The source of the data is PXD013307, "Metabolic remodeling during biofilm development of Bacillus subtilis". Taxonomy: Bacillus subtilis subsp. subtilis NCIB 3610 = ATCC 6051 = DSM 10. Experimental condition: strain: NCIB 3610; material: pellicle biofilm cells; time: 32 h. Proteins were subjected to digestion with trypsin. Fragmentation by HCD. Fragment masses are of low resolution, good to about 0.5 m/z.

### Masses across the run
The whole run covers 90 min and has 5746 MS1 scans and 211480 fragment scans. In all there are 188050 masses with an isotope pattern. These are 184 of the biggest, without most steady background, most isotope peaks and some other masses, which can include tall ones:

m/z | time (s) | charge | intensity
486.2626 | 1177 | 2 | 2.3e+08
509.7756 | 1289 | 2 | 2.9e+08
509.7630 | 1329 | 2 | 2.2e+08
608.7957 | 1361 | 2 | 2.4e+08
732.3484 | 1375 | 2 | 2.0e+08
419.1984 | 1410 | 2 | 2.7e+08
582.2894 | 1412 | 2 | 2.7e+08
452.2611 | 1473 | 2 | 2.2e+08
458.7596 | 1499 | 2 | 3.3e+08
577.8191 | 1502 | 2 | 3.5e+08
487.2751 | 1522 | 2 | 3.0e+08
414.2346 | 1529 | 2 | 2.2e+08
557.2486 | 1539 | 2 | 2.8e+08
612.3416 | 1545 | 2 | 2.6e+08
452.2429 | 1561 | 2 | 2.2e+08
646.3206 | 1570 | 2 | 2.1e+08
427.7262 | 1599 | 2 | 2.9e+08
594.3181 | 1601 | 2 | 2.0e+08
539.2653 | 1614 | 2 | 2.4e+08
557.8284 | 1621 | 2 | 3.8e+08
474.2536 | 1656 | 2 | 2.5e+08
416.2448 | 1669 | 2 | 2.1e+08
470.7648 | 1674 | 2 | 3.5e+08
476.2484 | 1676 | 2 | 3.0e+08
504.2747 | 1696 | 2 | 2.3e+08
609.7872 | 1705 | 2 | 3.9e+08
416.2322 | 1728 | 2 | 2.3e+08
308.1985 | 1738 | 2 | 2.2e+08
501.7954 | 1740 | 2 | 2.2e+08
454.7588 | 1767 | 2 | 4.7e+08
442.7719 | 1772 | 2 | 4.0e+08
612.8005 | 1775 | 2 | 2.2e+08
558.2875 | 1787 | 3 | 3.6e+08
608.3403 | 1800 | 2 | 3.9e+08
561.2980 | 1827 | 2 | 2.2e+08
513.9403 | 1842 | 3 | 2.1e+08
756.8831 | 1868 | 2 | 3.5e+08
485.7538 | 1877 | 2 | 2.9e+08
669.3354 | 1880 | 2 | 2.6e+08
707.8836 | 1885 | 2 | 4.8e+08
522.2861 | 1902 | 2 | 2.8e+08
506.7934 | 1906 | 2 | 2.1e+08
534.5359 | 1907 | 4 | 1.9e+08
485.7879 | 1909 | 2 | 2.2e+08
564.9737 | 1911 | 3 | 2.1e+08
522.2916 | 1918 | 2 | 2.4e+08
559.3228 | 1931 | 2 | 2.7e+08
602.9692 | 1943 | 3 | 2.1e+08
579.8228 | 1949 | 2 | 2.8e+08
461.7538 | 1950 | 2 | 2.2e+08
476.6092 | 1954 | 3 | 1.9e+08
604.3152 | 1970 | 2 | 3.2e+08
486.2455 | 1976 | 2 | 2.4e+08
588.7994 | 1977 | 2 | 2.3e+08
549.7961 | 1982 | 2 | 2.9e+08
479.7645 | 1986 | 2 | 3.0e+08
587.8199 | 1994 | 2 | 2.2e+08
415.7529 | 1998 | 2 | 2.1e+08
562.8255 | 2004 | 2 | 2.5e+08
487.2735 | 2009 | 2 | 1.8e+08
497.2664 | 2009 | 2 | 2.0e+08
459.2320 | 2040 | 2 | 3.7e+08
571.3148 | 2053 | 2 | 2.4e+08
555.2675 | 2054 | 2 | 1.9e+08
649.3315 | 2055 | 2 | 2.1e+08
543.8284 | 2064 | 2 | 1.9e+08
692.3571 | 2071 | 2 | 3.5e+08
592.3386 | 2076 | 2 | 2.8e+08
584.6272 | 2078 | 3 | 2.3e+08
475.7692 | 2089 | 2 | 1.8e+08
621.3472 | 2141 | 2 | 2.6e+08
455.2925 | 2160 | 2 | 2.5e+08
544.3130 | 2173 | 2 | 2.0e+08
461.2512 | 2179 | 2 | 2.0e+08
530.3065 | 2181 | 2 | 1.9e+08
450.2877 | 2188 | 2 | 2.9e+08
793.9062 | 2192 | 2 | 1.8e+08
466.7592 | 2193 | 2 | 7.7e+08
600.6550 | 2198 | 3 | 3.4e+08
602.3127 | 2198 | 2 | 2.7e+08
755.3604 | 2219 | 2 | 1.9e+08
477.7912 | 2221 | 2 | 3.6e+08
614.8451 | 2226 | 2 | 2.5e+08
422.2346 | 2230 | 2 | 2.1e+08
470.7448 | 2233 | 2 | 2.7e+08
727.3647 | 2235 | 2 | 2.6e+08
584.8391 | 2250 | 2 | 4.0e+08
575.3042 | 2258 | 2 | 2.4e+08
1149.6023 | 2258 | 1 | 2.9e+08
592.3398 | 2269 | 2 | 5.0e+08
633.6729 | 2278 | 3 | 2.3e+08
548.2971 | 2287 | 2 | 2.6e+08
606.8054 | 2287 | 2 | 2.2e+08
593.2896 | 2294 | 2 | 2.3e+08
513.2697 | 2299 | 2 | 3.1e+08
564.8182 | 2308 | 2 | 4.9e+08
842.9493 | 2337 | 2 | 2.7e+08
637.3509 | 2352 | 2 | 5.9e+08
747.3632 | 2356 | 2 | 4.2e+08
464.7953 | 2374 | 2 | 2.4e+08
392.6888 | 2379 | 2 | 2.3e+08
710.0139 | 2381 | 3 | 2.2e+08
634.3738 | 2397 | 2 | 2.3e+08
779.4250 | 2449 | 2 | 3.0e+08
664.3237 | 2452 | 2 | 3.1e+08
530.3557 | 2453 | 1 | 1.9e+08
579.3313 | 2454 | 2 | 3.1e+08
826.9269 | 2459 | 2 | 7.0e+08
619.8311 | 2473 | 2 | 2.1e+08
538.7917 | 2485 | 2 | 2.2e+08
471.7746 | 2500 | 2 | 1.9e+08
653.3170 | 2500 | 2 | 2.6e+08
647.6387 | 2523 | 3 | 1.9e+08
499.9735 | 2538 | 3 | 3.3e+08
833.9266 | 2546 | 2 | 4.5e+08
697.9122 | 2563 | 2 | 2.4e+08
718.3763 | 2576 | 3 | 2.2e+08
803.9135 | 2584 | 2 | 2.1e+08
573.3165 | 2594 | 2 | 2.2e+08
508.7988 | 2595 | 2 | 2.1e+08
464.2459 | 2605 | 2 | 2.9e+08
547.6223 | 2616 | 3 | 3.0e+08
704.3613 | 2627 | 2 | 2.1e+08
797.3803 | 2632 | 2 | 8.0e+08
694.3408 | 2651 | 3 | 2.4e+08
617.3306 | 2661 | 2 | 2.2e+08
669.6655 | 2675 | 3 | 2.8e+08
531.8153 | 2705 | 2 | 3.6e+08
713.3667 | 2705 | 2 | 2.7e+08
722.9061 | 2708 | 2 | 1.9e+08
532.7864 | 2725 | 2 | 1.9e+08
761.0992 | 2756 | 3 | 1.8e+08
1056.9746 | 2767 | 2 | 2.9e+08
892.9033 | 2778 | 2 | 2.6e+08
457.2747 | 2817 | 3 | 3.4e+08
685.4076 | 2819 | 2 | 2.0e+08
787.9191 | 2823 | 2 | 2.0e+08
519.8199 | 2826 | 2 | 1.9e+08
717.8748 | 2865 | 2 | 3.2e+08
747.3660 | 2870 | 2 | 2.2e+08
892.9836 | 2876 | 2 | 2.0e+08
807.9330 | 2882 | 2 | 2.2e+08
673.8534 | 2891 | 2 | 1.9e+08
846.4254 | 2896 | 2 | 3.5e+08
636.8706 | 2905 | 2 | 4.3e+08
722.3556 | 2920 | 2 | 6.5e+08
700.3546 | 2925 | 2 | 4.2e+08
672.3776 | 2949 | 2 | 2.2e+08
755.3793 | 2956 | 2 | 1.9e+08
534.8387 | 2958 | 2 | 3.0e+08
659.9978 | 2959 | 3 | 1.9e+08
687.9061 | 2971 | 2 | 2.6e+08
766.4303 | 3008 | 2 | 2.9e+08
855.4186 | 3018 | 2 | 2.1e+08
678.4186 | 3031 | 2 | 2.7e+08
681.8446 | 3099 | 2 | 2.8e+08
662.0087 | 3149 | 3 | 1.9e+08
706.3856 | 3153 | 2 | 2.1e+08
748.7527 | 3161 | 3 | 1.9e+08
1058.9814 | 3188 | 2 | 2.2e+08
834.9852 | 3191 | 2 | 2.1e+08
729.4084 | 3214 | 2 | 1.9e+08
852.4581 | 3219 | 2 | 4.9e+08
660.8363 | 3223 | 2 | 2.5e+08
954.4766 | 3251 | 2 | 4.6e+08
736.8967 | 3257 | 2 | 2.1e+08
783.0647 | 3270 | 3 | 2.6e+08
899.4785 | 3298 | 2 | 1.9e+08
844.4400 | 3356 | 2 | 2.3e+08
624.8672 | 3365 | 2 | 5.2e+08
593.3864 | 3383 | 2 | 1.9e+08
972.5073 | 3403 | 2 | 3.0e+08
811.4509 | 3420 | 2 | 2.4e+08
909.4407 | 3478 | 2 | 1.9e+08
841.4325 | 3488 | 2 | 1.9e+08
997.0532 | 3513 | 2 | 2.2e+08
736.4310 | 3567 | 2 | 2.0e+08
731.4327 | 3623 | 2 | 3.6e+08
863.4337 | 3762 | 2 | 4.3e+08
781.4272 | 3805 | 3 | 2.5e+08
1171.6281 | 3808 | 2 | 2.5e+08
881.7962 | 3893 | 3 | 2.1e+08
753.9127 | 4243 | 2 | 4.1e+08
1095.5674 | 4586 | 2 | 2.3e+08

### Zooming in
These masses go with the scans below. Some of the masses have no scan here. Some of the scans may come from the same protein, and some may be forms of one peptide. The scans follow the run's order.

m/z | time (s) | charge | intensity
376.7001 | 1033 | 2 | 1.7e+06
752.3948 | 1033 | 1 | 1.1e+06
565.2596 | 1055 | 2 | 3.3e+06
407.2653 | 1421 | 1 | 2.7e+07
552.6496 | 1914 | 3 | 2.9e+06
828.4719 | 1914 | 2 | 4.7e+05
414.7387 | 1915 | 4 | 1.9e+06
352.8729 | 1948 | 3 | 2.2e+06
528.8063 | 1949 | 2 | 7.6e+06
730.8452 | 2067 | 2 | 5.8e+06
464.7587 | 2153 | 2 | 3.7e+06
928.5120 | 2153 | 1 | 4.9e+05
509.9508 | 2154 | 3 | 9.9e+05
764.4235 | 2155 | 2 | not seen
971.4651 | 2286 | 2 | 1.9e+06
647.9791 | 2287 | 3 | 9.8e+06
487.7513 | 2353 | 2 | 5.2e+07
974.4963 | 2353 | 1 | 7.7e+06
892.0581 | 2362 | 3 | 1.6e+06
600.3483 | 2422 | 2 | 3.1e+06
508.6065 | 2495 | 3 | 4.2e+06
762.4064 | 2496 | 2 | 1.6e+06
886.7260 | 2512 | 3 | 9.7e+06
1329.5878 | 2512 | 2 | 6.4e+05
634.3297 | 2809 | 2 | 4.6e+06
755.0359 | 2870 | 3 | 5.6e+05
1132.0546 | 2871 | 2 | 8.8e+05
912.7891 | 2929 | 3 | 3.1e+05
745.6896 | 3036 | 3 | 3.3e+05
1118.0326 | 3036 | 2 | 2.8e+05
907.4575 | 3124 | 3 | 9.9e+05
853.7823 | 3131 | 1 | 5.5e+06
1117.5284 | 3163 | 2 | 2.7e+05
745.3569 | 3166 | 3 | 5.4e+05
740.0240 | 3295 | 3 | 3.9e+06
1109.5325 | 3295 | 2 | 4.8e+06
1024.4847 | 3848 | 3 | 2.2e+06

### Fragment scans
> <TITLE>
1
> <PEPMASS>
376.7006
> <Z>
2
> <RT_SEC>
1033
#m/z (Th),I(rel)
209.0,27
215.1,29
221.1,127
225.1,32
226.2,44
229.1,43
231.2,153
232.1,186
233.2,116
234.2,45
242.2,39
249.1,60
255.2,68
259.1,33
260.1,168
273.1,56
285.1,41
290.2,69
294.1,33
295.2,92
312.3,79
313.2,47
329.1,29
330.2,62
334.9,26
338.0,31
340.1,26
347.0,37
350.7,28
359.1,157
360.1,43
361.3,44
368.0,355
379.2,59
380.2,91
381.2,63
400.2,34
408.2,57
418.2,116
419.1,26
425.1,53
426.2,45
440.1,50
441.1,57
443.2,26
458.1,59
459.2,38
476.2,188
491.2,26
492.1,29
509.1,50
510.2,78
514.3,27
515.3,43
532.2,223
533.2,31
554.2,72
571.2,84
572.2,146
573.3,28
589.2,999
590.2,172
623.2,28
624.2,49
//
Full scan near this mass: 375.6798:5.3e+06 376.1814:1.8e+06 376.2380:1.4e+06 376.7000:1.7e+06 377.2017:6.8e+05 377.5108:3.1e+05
What it could be:
1) YGNGTLK (confidence 98%)
What each peak is:
y2: 260.1
y3: 361.3
y4: 418.2
y5: 532.2
y6: 589.2
y6^2: 295.2
b2: 221.1
y4-H2O: 400.2
y5-NH3: 515.3
y6-NH3: 572.2
b5-NH3: 476.2
p-H2O^2: 368.0
y4 13C: 419.1
y5 13C: 533.2
y6-NH3 13C: 573.3
y6 13C: 590.2

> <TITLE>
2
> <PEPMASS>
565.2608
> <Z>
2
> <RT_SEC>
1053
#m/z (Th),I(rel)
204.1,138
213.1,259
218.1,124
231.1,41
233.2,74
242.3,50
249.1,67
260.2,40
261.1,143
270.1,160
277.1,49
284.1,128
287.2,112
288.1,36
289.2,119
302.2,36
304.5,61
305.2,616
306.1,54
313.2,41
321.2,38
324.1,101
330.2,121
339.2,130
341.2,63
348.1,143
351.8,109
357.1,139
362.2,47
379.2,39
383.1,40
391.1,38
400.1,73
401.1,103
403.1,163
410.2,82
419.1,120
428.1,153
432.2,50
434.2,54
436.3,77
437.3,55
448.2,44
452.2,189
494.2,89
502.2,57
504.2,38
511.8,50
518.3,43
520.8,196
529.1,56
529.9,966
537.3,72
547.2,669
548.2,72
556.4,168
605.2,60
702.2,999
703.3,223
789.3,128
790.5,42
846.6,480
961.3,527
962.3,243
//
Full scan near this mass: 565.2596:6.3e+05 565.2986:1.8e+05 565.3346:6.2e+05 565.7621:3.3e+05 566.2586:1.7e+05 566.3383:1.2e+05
What it could be:
1) APDGSPSDVER (confidence 99%)
What each peak is:
y3: 403.1
y4: 518.3
y5: 605.2
y6: 702.2
y6^2: 351.8
y7: 789.3
y8: 846.6
y9: 961.3
y10^2: 529.9
b3: 284.1
b4: 341.2
b5: 428.1
y2-NH3: 287.2
b5-H2O: 410.2
a4: 313.2
p-H2O^2: 556.4
y6 13C: 703.3
y7 13C: 790.5
y9 13C: 962.3

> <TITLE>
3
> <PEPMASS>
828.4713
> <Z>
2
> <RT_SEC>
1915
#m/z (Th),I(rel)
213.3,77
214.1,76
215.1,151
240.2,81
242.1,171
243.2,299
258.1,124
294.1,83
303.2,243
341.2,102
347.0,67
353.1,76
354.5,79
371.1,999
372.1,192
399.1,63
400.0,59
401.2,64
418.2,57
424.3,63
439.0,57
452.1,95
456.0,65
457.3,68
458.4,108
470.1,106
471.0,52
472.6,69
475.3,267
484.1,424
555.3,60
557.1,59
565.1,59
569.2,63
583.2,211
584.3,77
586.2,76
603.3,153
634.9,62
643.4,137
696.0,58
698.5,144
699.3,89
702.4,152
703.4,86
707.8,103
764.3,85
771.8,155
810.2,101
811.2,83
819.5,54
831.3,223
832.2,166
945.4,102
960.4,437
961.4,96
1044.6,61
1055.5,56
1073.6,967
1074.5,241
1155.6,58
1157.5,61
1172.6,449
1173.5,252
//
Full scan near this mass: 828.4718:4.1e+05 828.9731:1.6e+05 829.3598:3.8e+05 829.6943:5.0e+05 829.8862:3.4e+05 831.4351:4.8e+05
What it could be:
1) IEQLVLEEVKGDRK (confidence 99%)
What each peak is:
y2: 303.2
y3: 418.2
y4: 475.3
y5: 603.3
y6: 702.4
y7: 831.3
y8: 960.4
y9: 1073.6
y10: 1172.6
y11^2: 643.4
y12^2: 707.8
y13^2: 771.8
b3: 371.1
b4: 484.1
b5: 583.2
y3-NH3: 401.2
y4-H2O: 457.3
y5-NH3: 586.2
y9-H2O: 1055.5
y10-NH3: 1155.6
y12-H2O^2: 698.5
b3-H2O: 353.1
a2: 215.1
a5: 555.3
p-H2O^2: 819.5
b3 13C: 372.1
b5 13C: 584.3
y6 13C: 703.4
y8 13C: 961.4
y9 13C: 1074.5
y10 13C: 1173.5

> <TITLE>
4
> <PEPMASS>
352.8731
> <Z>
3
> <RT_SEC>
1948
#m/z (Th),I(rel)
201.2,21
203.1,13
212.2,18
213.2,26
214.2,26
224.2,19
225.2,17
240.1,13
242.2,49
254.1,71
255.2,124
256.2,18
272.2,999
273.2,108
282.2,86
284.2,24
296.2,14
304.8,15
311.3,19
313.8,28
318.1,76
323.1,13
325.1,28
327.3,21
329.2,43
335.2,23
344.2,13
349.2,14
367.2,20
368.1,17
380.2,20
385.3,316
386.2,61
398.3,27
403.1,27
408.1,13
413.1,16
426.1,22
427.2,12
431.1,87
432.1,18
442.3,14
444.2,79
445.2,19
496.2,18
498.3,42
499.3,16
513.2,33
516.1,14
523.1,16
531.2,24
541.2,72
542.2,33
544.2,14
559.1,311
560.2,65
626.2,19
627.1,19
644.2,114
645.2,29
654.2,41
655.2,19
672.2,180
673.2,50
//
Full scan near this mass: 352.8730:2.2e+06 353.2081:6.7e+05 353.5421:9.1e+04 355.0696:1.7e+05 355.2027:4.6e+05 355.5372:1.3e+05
What it could be:
1) KLSDDLLPR (confidence 99%)
What each peak is:
y2: 272.2
y3: 385.3
y4: 498.3
b2: 242.2
b3: 329.2
b4: 444.2
b5: 559.1
b6: 672.2
y2-H2O: 254.1
y2-NH3: 255.2
y3-H2O: 367.2
b5-H2O: 541.2
y3 13C: 386.2
b4 13C: 445.2
y4 13C: 499.3
b5 13C: 560.2
b6 13C: 673.2

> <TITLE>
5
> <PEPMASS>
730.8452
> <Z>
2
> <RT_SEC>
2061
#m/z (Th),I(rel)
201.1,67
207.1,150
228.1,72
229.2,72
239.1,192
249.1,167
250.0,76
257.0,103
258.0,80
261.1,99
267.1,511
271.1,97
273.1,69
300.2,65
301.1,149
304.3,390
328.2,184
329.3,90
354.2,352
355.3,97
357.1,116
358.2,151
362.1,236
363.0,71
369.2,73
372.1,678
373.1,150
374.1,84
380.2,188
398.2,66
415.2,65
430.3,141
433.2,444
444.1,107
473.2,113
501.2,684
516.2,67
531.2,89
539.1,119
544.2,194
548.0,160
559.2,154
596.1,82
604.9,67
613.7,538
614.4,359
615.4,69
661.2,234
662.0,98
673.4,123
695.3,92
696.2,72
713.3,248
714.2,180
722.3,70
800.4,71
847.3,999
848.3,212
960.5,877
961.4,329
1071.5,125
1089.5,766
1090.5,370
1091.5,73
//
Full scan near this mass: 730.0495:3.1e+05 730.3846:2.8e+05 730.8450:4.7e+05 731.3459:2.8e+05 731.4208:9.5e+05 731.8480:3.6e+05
What it could be:
1) AYHEIWLDEER (confidence 99%)
What each peak is:
y2: 304.3
y3: 433.2
y5: 661.2
y6: 847.3
y7: 960.5
y8: 1089.5
y9^2: 613.7
y10^2: 695.3
b3: 372.1
b4: 501.2
b6: 800.4
y4-NH3: 531.2
y8-H2O: 1071.5
y9-H2O^2: 604.9
b3-H2O: 354.2
a2: 207.1
a4: 473.2
b3-H2O 13C: 355.3
b3 13C: 373.1
y5 13C: 662.0
y6 13C: 848.3
y7 13C: 961.4
y8 13C: 1090.5

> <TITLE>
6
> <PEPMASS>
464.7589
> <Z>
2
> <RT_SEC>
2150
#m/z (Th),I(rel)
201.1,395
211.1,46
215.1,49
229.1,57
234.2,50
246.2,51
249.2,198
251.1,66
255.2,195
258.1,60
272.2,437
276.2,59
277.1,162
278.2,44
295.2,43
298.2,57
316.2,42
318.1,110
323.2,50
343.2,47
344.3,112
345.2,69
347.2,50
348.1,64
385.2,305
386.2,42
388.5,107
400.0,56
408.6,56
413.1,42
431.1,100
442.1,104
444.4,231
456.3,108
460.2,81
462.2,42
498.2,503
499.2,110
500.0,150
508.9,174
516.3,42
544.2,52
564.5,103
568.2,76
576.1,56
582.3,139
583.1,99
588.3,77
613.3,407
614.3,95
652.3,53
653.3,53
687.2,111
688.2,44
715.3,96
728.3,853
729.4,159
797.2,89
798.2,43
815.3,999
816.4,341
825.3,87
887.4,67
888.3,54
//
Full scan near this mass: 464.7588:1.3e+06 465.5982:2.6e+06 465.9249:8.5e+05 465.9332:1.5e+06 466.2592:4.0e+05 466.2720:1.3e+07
Relative to scan 4, the neutral mass is about 128.09 Da lighter. Recurring here: scan 4's y2, y3 and y4. Moved by the same mass: scan 4's b3 to 201.1 (b2 here), b4 to 316.2 (b3 here), b5 to 431.1 (b4 here), b6 to 544.2 (b5 here).
What it could be:
1) LSDDLLPR (confidence 99%)
What each peak is:
y2: 272.2
y3: 385.2
y4: 498.2
y5: 613.3
y6: 728.3
y7: 815.3
b2: 201.1
b3: 316.2
b4: 431.1
b5: 544.2
y2-NH3: 255.2
b4-H2O: 413.1
y3 13C: 386.2
y4 13C: 499.2
y5 13C: 614.3
y6 13C: 729.4
y7 13C: 816.4

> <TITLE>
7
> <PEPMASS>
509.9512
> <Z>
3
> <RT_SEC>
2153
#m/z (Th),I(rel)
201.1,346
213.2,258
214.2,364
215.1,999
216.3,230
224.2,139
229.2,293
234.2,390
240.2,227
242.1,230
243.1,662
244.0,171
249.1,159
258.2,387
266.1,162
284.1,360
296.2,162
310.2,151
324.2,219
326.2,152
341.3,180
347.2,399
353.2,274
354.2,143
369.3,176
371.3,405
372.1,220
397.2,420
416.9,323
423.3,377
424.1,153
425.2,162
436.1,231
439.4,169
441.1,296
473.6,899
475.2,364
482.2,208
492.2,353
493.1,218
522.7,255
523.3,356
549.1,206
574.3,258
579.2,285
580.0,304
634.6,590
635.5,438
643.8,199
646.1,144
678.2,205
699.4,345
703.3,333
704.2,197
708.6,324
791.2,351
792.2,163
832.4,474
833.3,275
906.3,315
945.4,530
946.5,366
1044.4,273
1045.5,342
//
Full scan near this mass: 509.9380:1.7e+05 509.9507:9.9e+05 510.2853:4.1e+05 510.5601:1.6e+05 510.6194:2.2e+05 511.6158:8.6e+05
Compared with scan 3, the neutral mass is about 128.10 Da lighter. Shared peaks include that scan's b3. Shifted by that mass: scan 3's y4 to 347.2 (y3 here), y5 to 475.2 (y4 here), y6 to 574.3 (y5 here), y7 to 703.3 (y6 here), y8 to 832.4 (y7 here).
What it could be:
1) IEQLVLEEVKGDR (confidence 99%)
What each peak is:
y3: 347.2
y4: 475.2
y5: 574.3
y6: 703.3
y7: 832.4
y7^2: 416.9
y8: 945.4
y8^2: 473.6
y9: 1044.4
y9^2: 522.7
y10^2: 579.2
y11^2: 643.8
b2: 243.1
b3: 371.3
b3-H2O: 353.2
a2: 215.1
y6 13C: 704.2
y7 13C: 833.3
y8 13C: 946.5

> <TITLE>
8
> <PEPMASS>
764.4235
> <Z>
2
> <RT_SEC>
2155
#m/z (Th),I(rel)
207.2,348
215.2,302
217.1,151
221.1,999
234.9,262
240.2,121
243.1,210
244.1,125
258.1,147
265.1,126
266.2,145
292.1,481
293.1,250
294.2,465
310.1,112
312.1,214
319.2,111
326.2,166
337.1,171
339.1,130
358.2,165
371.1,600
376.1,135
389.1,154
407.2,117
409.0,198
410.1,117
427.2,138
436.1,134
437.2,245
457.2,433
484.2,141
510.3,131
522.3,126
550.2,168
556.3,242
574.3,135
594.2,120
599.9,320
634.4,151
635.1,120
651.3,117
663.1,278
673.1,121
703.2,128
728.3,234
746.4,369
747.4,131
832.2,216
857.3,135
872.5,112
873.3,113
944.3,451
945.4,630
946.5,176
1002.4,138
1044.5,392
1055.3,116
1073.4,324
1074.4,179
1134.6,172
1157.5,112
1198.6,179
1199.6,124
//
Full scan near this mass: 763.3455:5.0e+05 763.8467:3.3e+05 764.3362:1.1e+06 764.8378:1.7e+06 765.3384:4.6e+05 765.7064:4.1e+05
The same neutral mass as scan 7, at another charge and at about the same time. Shared peaks include scan 7's b2, b3, y5, y6, y8 and y9.
What it could be:
1) IEQLVLEEVKGDR (confidence 99%)
What each peak is:
y5: 574.3
y6: 703.2
y8: 945.4
y9: 1044.5
y10: 1157.5
b2: 243.1
b3: 371.1
b4: 484.2
y4-H2O: 457.2
y5-H2O: 556.3
a2: 215.2
y8 13C: 946.5

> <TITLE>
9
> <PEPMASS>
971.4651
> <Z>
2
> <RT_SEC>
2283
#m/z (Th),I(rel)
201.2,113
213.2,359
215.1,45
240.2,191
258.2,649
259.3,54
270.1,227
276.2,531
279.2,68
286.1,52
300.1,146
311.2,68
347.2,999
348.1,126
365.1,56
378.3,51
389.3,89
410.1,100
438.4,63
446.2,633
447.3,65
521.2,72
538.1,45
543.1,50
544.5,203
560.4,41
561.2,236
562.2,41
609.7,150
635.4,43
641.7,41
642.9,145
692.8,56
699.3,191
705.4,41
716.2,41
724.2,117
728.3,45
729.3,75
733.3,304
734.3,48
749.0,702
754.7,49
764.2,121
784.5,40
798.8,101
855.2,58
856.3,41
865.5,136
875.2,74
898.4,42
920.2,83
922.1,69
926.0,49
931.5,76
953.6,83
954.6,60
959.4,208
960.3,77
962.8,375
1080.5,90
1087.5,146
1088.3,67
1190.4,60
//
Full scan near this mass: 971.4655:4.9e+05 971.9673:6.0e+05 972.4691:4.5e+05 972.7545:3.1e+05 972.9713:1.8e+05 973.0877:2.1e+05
What it could be:
1) VIGFC(cam)RPEQMYDVAEK (confidence 99%)
What each peak is:
y2: 276.2
y3: 347.2
y4: 446.2
y5: 561.2
y6: 724.2
y14^2: 865.5
y15^2: 922.1
b2: 213.2
b3: 270.1
b6: 733.3
b8: 959.4
b9: 1087.5
b9^2: 544.5
b10^2: 609.7
b12^2: 749.0
b6-NH3: 716.2
a4: 389.3
a6: 705.4
a8: 931.5
p-H2O^2: 962.8
y4 13C: 447.3
y5 13C: 562.2
b6 13C: 734.3
b8 13C: 960.3

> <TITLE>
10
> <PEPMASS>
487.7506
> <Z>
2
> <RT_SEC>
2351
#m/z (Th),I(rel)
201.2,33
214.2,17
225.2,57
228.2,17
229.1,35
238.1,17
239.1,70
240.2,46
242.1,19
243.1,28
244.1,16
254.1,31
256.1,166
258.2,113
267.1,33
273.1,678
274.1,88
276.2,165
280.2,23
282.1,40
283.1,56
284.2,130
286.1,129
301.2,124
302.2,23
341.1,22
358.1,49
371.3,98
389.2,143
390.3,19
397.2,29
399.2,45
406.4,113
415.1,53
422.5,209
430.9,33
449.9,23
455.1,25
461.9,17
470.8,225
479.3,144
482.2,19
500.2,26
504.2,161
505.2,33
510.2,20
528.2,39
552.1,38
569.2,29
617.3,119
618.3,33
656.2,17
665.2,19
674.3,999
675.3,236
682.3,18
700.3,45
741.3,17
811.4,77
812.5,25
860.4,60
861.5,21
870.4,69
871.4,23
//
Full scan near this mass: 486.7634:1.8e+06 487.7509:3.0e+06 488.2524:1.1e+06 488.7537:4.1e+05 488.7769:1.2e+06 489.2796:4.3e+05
What it could be:
1) NWGLDIEK (confidence 99%)
What each peak is:
y2: 276.2
y3: 389.2
y4: 504.2
y5: 617.3
y6: 674.3
y7: 860.4
b2: 301.2
b3: 358.1
y2-H2O: 258.2
b2-H2O: 283.1
b2-NH3: 284.2
b3-NH3: 341.1
b5-NH3: 569.2
b7-NH3: 811.4
a2: 273.1
y3 13C: 390.3
y4 13C: 505.2
y5 13C: 618.3
y6 13C: 675.3
b7-NH3 13C: 812.5
y7 13C: 861.5

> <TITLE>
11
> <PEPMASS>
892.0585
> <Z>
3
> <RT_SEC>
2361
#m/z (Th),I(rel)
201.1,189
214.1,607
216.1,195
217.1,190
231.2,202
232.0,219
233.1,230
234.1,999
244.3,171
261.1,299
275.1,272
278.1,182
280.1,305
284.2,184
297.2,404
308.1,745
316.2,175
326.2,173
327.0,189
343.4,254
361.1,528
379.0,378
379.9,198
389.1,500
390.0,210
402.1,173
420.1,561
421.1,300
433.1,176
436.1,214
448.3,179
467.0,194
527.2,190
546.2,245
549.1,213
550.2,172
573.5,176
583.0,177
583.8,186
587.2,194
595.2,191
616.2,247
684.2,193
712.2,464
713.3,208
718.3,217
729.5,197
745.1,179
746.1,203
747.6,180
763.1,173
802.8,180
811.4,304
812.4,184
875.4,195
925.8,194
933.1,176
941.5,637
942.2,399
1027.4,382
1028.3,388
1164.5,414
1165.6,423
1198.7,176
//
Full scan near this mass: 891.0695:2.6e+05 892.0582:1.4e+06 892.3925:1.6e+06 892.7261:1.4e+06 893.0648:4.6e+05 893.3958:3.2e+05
What it could be:
1) NVM(ox)C(cam)ASNPYQSEIHSEVYEWSK (confidence 99%)
What each peak is:
y2: 234.1
y3: 420.1
y4: 549.1
y4^2: 275.1
y5: 712.2
y8: 1027.4
y9: 1164.5
y15^2: 941.5
b2: 214.1
b3: 361.1
y2-H2O: 216.1
y3-H2O: 402.1
y13^2 or y6: 811.4
y5 13C: 713.3

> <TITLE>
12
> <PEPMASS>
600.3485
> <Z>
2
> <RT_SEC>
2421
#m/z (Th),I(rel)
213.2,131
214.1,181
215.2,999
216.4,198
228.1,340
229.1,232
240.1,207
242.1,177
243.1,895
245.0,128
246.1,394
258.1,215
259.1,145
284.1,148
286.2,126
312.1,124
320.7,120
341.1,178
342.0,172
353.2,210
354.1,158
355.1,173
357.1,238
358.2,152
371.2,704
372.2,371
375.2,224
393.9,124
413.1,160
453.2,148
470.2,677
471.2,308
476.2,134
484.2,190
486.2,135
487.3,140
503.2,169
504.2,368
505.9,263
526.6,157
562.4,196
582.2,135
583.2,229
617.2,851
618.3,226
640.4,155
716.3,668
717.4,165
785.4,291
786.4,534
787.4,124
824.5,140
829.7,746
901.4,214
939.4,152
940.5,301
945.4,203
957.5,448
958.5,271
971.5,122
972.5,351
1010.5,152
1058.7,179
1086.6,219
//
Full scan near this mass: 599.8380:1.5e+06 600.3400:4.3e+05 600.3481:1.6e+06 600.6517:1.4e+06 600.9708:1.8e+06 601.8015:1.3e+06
Compared with scan 7, the neutral mass is about 328.15 Da lighter. Recurring here: that scan's b2 and b3. Moved by the same mass: that scan's y5 to 246.1 (y2 here), y6 to 375.2 (y3 here), y7 to 504.2 (y4 here), y8 to 617.2 (y5 here), y9 to 716.3 (y6 here).
What it could be:
1) IEQLVLEEVK (confidence 99%)
What each peak is:
y2: 246.1
y3: 375.2
y4: 504.2
y5: 617.2
y6: 716.3
y8: 957.5
y9: 1086.6
b2: 243.1
b3: 371.2
b4: 484.2
b5: 583.2
y2-H2O: 228.1
y3-H2O: 357.1
y4-H2O: 486.2
y8-NH3: 940.5
b3-H2O: 353.2
a2: 215.2
y5 13C: 618.3
y6 13C: 717.4
y8 13C: 958.5

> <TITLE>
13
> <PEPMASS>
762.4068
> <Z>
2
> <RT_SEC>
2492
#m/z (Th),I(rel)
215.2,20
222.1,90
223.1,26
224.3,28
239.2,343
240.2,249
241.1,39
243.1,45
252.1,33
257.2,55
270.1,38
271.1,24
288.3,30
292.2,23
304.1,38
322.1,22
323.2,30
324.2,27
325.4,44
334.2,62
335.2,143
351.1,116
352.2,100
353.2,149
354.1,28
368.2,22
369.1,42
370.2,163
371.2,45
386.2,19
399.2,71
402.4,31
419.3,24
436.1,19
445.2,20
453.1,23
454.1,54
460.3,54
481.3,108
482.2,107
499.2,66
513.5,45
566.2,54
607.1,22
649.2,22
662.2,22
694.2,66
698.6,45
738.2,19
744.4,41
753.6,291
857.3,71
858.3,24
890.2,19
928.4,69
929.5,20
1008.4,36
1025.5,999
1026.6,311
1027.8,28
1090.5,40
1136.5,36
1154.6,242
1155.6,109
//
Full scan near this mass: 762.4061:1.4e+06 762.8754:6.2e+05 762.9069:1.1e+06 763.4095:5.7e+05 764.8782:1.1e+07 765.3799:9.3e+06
What it could be:
1) QKLEPAYQFMLR (confidence 99%)
What each peak is:
y3: 419.3
y4: 566.2
y5: 694.2
y6: 857.3
y7: 928.4
y8: 1025.5
y9: 1154.6
b2: 257.2
b3: 370.2
b4: 499.2
y2-H2O: 270.1
y8-NH3: 1008.4
y9-H2O: 1136.5
b2-H2O: 239.2
b3-NH3: 353.2
b4-H2O: 481.3
p-H2O^2: 753.6
b3-NH3 13C: 354.1
b3 13C: 371.2
y6 13C: 858.3
y7 13C: 929.5
y8 13C: 1026.6
y9 13C: 1155.6

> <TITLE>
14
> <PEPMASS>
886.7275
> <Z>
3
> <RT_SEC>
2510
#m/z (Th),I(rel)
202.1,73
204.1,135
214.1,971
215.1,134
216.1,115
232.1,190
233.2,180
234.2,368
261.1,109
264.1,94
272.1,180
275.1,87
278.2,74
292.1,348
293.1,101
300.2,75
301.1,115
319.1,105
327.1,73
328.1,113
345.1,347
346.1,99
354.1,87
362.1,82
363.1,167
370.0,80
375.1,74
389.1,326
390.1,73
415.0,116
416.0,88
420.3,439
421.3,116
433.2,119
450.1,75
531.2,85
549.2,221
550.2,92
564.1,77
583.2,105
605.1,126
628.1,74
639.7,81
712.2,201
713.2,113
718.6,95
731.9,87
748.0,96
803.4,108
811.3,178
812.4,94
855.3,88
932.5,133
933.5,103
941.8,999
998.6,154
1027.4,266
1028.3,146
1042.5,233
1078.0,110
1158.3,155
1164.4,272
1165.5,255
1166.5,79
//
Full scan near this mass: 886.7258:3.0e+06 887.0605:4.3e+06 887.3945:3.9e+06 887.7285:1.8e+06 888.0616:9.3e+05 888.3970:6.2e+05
Compared with scan 11, the neutral mass is about 15.99 Da lighter. Shared peaks include that scan's y2, y3, y4, y4^2, y5, y8, y9 and y15^2. Moved by the same mass: that scan's b3 to 345.1.
What it could be:
1) NVMC(cam)ASNPYQSEIHSEVYEWSK (confidence 99%)
What each peak is:
y2: 234.2
y3: 420.3
y4: 549.2
y4^2: 275.1
y5: 712.2
y8: 1027.4
y9: 1164.4
y15^2: 941.8
y15^3: 628.1
y16^2: 998.6
y18^2: 1078.0
b2: 214.1
b3: 345.1
b7^2: 389.1
y4-H2O: 531.2
b3-H2O: 327.1
b3-NH3: 328.1
y6 or y13^2: 811.3
y3 13C: 421.3
y4 13C: 550.2
y5 13C: 713.2
y8 13C: 1028.3

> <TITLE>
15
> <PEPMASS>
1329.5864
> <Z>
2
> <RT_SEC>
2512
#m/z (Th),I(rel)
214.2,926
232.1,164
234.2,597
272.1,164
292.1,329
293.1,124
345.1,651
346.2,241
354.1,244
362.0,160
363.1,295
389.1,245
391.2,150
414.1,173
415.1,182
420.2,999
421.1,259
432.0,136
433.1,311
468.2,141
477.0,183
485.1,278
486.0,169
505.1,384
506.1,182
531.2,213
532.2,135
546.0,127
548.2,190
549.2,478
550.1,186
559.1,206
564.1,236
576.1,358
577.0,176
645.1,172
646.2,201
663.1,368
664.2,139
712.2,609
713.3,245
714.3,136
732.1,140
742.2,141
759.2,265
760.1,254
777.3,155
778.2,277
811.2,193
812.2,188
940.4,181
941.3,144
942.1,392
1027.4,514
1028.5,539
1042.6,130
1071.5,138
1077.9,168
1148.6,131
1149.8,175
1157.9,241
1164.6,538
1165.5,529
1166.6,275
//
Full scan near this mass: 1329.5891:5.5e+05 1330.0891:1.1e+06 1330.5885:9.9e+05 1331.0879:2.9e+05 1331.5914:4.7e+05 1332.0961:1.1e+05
Same neutral mass as scan 14, in a different charge state and at about the same time. The peaks in common include scan 14's b2, b3, y2, y3, y4, y5, y8 and y9.
What it could be:
1) NVMC(cam)ASNPYQSEIHSEVYEWSK (confidence 99%)
What each peak is:
y2: 234.2
y3: 420.2
y4: 549.2
y5: 712.2
y6: 811.2
y7: 940.4
y8: 1027.4
y9: 1164.6
b2: 214.2
b3: 345.1
b4: 505.1
b5: 576.1
b6: 663.1
b7: 777.3
y4-H2O: 531.2
b5-NH3: 559.1
b6-H2O: 645.1
b6-NH3: 646.2
b7-H2O: 759.2
a4: 477.0
a5: 548.2
y3 13C: 421.1
y4 13C: 550.1
b5 13C: 577.0
b6 13C: 664.2
y5 13C: 713.3

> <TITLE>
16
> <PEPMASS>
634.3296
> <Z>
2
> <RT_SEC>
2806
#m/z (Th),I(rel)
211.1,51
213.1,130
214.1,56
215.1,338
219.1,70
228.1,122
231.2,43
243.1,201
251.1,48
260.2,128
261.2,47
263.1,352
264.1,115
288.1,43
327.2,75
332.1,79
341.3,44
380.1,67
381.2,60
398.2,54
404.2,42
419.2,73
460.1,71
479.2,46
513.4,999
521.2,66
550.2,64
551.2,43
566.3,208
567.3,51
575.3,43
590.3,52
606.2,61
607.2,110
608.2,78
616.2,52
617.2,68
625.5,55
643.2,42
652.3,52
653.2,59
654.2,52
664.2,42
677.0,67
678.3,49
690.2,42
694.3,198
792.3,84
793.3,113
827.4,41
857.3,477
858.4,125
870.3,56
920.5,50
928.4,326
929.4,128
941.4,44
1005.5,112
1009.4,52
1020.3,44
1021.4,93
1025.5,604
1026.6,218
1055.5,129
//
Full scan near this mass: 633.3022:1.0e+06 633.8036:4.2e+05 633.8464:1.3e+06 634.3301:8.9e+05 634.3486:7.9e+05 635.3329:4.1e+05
Relative to scan 13, this peptide measures about 256.15 Da lighter. Shared peaks include scan 13's y3, y4, y5, y6, y7 and y8. Shifted by that mass: scan 13's b4 to 243.1 (b2 here).
What it could be:
1) LEPAYQFMLR (confidence 99%)
What each peak is:
y2: 288.1
y3: 419.2
y4: 566.3
y5: 694.3
y6: 857.3
y7: 928.4
y8: 1025.5
y8^2: 513.4
b2: 243.1
a2: 215.1
y4 13C: 567.3
y6 13C: 858.4
y7 13C: 929.4
y8 13C: 1026.6

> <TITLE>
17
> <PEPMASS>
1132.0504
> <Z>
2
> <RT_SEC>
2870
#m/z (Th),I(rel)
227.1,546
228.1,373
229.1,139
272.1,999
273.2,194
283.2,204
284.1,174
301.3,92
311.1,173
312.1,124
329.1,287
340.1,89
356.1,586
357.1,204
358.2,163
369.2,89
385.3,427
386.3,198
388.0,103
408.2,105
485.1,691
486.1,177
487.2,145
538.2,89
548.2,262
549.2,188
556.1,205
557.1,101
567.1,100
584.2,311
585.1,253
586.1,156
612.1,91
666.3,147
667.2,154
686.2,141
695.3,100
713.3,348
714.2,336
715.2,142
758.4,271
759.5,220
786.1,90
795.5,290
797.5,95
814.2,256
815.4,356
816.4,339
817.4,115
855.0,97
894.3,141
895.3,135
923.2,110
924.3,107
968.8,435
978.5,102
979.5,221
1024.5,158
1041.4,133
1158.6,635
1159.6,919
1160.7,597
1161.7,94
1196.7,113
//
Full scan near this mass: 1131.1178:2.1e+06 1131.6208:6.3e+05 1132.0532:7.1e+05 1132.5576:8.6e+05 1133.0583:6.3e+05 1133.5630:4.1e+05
What it could be:
1) VAGTPEEEVEPM(ox)YGPLYLPR (confidence 99%)
What each peak is:
y2: 272.1
y3: 385.3
y4: 548.2
y6: 758.4
y7: 815.4
y8: 978.5
y10^2: 612.1
y14^2: 855.0
b4: 329.1
b10: 1041.4
y7-H2O: 797.5
b4-H2O: 311.1
b5-H2O: 408.2
b7-H2O: 666.3
b9-H2O: 894.3

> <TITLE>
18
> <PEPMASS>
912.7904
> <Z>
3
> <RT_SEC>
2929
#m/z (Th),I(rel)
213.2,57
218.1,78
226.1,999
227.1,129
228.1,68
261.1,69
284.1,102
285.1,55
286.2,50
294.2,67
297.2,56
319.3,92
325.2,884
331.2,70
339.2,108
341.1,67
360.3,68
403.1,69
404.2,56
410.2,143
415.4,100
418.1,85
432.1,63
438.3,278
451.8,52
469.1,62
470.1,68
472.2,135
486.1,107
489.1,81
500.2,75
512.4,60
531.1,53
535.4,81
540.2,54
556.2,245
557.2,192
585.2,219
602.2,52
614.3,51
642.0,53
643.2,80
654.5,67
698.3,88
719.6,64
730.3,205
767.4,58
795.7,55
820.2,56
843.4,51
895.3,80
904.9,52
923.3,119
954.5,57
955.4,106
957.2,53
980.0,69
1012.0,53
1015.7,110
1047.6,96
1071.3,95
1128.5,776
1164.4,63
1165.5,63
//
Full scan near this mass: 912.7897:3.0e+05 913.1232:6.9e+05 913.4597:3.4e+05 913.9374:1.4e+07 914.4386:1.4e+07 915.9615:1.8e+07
What it could be:
1) LIGFNVAIGGGM(ox)GMTHGDTATYPQLAK (confidence 75%)
2) LIGFNVAIGGGMGM(ox)THGDTATYPQLAK (confidence 15%)
The peaks do not settle the modification site.
What each peak is (first sequence):
y2: 218.1
y3: 331.2
y5: 556.2
y6^2: 360.3
y11: 1164.4
y14^2: 767.4
y15^2: 795.7
y19^2: 955.4
b3: 284.1
b19^2: 923.3
b12-H2O: 1128.5
b7-NH3 or y21^3: 698.3

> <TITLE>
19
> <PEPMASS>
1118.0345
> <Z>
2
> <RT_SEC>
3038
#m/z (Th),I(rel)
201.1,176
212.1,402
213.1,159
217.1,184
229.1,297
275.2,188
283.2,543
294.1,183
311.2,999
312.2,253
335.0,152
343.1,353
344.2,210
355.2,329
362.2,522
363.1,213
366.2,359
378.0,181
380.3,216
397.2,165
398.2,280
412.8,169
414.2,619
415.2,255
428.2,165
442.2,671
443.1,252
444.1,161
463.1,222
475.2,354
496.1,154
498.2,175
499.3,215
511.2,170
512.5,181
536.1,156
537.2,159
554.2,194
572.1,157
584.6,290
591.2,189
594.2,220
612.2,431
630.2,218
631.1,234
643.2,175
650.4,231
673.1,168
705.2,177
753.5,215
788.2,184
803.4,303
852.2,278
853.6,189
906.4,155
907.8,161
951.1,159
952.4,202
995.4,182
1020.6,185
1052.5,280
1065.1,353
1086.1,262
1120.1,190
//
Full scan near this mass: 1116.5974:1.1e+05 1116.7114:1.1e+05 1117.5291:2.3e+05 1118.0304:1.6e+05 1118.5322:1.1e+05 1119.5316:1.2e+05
What it could be:
1) MPGGVSTPEQWLVM(ox)DDLSQK as its M+1 isotope (confidence 95%)
What each peak is:
y2: 275.2
y3: 362.2
y4: 475.2
y6: 705.2
y7: 852.2
y13^2: 803.4
y14^2: 853.6
b2: 229.1
b4: 343.1
b5: 442.2
b7: 630.2
b6-H2O: 511.2
b7-H2O: 612.2
a2: 201.1
a5: 414.2
b5 13C: 443.1

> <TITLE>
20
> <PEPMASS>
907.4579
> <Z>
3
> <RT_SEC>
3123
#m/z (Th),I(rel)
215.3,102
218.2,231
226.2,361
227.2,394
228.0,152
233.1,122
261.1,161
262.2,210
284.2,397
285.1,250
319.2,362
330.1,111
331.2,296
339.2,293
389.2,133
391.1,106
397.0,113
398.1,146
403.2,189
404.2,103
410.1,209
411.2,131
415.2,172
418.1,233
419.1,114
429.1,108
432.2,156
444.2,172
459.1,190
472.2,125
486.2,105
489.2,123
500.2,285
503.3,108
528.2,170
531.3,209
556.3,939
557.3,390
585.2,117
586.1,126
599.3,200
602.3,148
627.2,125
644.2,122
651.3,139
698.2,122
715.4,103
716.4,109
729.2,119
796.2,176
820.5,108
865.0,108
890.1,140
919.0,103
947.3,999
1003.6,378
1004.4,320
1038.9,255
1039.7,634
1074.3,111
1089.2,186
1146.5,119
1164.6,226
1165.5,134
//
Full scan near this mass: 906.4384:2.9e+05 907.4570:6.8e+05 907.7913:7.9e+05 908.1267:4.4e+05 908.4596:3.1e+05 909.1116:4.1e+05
What it could be:
1) LIGFNVAIGGGMGMTHGDTATYPQLAK (confidence 99%)
What each peak is:
y2: 218.2
y3: 331.2
y5: 556.3
y7: 820.5
y11: 1164.6
y15^2: 796.2
y17^2: 890.1
y19^2: 947.3
y20^2: 1003.6
y21^2: 1038.9
b2: 227.2
b3: 284.2
b7: 715.4
b18^2: 865.0
y5 13C: 557.3
y11 13C: 1165.5

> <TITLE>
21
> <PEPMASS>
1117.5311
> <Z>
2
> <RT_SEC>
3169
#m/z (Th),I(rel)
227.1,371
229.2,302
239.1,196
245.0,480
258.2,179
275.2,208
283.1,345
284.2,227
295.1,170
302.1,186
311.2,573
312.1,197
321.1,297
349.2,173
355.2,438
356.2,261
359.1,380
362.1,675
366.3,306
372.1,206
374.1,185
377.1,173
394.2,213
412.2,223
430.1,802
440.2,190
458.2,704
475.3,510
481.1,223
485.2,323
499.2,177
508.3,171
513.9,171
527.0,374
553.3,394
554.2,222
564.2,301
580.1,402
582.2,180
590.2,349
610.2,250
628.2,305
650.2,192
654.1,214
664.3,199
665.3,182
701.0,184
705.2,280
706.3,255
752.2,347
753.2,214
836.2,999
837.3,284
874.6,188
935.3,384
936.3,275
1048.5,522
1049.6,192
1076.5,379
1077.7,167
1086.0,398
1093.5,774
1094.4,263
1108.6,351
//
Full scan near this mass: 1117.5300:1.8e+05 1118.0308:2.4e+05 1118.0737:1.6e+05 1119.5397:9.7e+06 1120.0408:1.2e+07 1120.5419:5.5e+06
What it could be:
1) M(ox)PGGVSTPEQWLVMDDLSQK (confidence 99%)
What each peak is:
y2: 275.2
y3: 362.1
y4: 475.3
y5: 590.2
y6: 705.2
y7: 836.2
y8: 935.3
y9: 1048.5
b2: 245.0
b3: 302.1
b4: 359.1
b5: 458.2
b2-H2O: 227.1
b5-H2O: 440.2
b7-H2O: 628.2
a5: 430.1
p-H2O^2: 1108.6
y7 13C: 837.3
y8 13C: 936.3
y9 13C: 1049.6

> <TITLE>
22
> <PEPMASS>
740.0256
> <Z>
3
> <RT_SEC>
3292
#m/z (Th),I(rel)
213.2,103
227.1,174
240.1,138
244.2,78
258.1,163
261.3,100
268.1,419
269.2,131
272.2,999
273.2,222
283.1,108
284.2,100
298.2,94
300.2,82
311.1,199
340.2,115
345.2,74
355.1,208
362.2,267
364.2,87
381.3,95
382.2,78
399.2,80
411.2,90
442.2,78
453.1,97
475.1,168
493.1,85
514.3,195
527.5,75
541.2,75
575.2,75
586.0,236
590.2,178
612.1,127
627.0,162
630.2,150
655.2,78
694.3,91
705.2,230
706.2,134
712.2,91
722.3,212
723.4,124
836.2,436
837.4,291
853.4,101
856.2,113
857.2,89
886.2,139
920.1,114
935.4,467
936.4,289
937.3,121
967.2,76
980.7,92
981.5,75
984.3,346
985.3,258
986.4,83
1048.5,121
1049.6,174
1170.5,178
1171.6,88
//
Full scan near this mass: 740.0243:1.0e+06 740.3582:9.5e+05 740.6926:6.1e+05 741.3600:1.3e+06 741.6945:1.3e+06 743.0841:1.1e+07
Against scan 21, this peptide measures about 15.99 Da lighter. Shared peaks include that scan's y3, y4, y5, y6, y7, y8 and y9. Moved by the same mass: that scan's b5 to 442.2.
What it could be:
1) MPGGVSTPEQWLVMDDLSQK (confidence 99%)
What each peak is:
y3: 362.2
y4: 475.1
y5: 590.2
y6: 705.2
y7: 836.2
y8: 935.4
y9: 1048.5
y17^2: 967.2
b5: 442.2
b7: 630.2
b9: 856.2
b10: 984.3
b10^2: 493.1
b11: 1170.5
b11^2: 586.0
y3-NH3: 345.2
b3-H2O: 268.1
b7-H2O: 612.1
a3 or y2-NH3: 258.1
y6 13C: 706.2
y7 13C: 837.4
y8 13C: 936.4
b10 13C: 985.3
b11 13C: 1171.6

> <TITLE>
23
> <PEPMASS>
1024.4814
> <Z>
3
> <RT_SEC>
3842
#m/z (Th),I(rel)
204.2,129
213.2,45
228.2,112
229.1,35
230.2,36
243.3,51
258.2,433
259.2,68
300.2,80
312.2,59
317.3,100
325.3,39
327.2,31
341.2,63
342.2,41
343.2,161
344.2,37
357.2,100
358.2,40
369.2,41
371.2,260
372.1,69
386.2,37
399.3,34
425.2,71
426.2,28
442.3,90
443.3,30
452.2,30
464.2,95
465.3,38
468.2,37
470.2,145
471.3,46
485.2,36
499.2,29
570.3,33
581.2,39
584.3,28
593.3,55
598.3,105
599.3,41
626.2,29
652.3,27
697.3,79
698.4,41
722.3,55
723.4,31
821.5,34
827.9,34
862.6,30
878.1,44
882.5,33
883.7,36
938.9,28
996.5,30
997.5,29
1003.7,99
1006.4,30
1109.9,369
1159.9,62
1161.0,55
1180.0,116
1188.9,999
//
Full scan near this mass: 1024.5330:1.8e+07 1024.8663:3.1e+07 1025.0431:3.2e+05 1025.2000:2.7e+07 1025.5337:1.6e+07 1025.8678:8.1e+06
What it could be:
1) EELENRLSWSLEEAKPYHFDHNGDR (confidence 30%)
2) another sequence or form (confidence 70%)
What each peak is:
y5: 598.3
y6^2: 357.2
b19^2: 1180.0
y5 13C: 599.3

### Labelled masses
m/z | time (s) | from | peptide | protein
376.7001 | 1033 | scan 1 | YGNGTLK | cysI
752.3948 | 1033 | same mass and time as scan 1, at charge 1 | YGNGTLK | cysI
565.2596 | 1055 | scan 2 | APDGSPSDVER | cysI
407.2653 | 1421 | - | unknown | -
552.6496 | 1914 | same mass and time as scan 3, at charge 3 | IEQLVLEEVKGDRK | yumC
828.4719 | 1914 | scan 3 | IEQLVLEEVKGDRK | yumC
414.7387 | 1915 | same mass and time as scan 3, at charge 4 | IEQLVLEEVKGDRK | yumC
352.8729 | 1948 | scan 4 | KLSDDLLPR | cysI
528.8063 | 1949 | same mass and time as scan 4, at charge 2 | KLSDDLLPR | cysI
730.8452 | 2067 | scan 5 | AYHEIWLDEER | cysI
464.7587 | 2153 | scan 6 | LSDDLLPR | cysI
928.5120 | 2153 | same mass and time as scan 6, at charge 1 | LSDDLLPR | cysI
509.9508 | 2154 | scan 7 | IEQLVLEEVKGDR | yumC
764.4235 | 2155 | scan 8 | IEQLVLEEVKGDR | yumC
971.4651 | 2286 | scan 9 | VIGFC(cam)RPEQMYDVAEK | cysI
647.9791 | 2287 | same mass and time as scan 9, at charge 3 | VIGFC(cam)RPEQMYDVAEK | cysI
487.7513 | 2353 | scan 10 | NWGLDIEK | yumC
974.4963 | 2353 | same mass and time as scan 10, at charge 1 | NWGLDIEK | yumC
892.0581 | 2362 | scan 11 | NVM(ox)C(cam)ASNPYQSEIHSEVYEWSK | cysI
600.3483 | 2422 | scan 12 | IEQLVLEEVK | yumC
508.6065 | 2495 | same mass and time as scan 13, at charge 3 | QKLEPAYQFMLR | cysI
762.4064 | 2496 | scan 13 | QKLEPAYQFMLR | cysI
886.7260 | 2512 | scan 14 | NVMC(cam)ASNPYQSEIHSEVYEWSK | cysI
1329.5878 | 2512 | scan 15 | NVMC(cam)ASNPYQSEIHSEVYEWSK | cysI
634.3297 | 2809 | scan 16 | LEPAYQFMLR | cysI
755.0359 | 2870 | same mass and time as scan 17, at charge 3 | VAGTPEEEVEPM(ox)YGPLYLPR | cysI
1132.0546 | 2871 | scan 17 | VAGTPEEEVEPM(ox)YGPLYLPR | cysI
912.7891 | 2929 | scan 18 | LIGFNVAIGGGM(ox)GMTHGDTATYPQLAK (site uncertain) | cysI
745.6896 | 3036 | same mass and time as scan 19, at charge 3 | MPGGVSTPEQWLVM(ox)DDLSQK as its M+1 isotope | cysI
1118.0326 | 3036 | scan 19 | MPGGVSTPEQWLVM(ox)DDLSQK as its M+1 isotope | cysI
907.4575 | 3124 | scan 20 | LIGFNVAIGGGMGMTHGDTATYPQLAK | cysI
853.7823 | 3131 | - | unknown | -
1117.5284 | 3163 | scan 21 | M(ox)PGGVSTPEQWLVMDDLSQK | cysI
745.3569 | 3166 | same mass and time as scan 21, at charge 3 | M(ox)PGGVSTPEQWLVMDDLSQK | cysI
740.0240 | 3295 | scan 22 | MPGGVSTPEQWLVMDDLSQK | cysI
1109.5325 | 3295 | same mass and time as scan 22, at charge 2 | MPGGVSTPEQWLVMDDLSQK | cysI
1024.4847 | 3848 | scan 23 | EELENRLSWSLEEAKPYHFDHNGDR (only a guess) | a variant or close relative of cysI, if the peptide is right

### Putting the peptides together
- Scans 1, 2, 4, 5, 6, 9, 11, 13, 14, 15, 16, 17, 18, 19, 20, 21 and 22: 12 peptides of Sulfite reductase [NADPH] hemoprotein beta-component (cysI, O32213). These scans cover residues 8-18, 70-81, 84-110, 151-181, 184-214 and 246-288 of its 571 residues. Scan 23 may belong here too.
- Scans 3, 7, 8, 10 and 12: 4 peptides of Ferredoxin--NADP reductase 2 (yumC, O05268). These scans cover residues 221-234 and 257-264 of its 332 residues.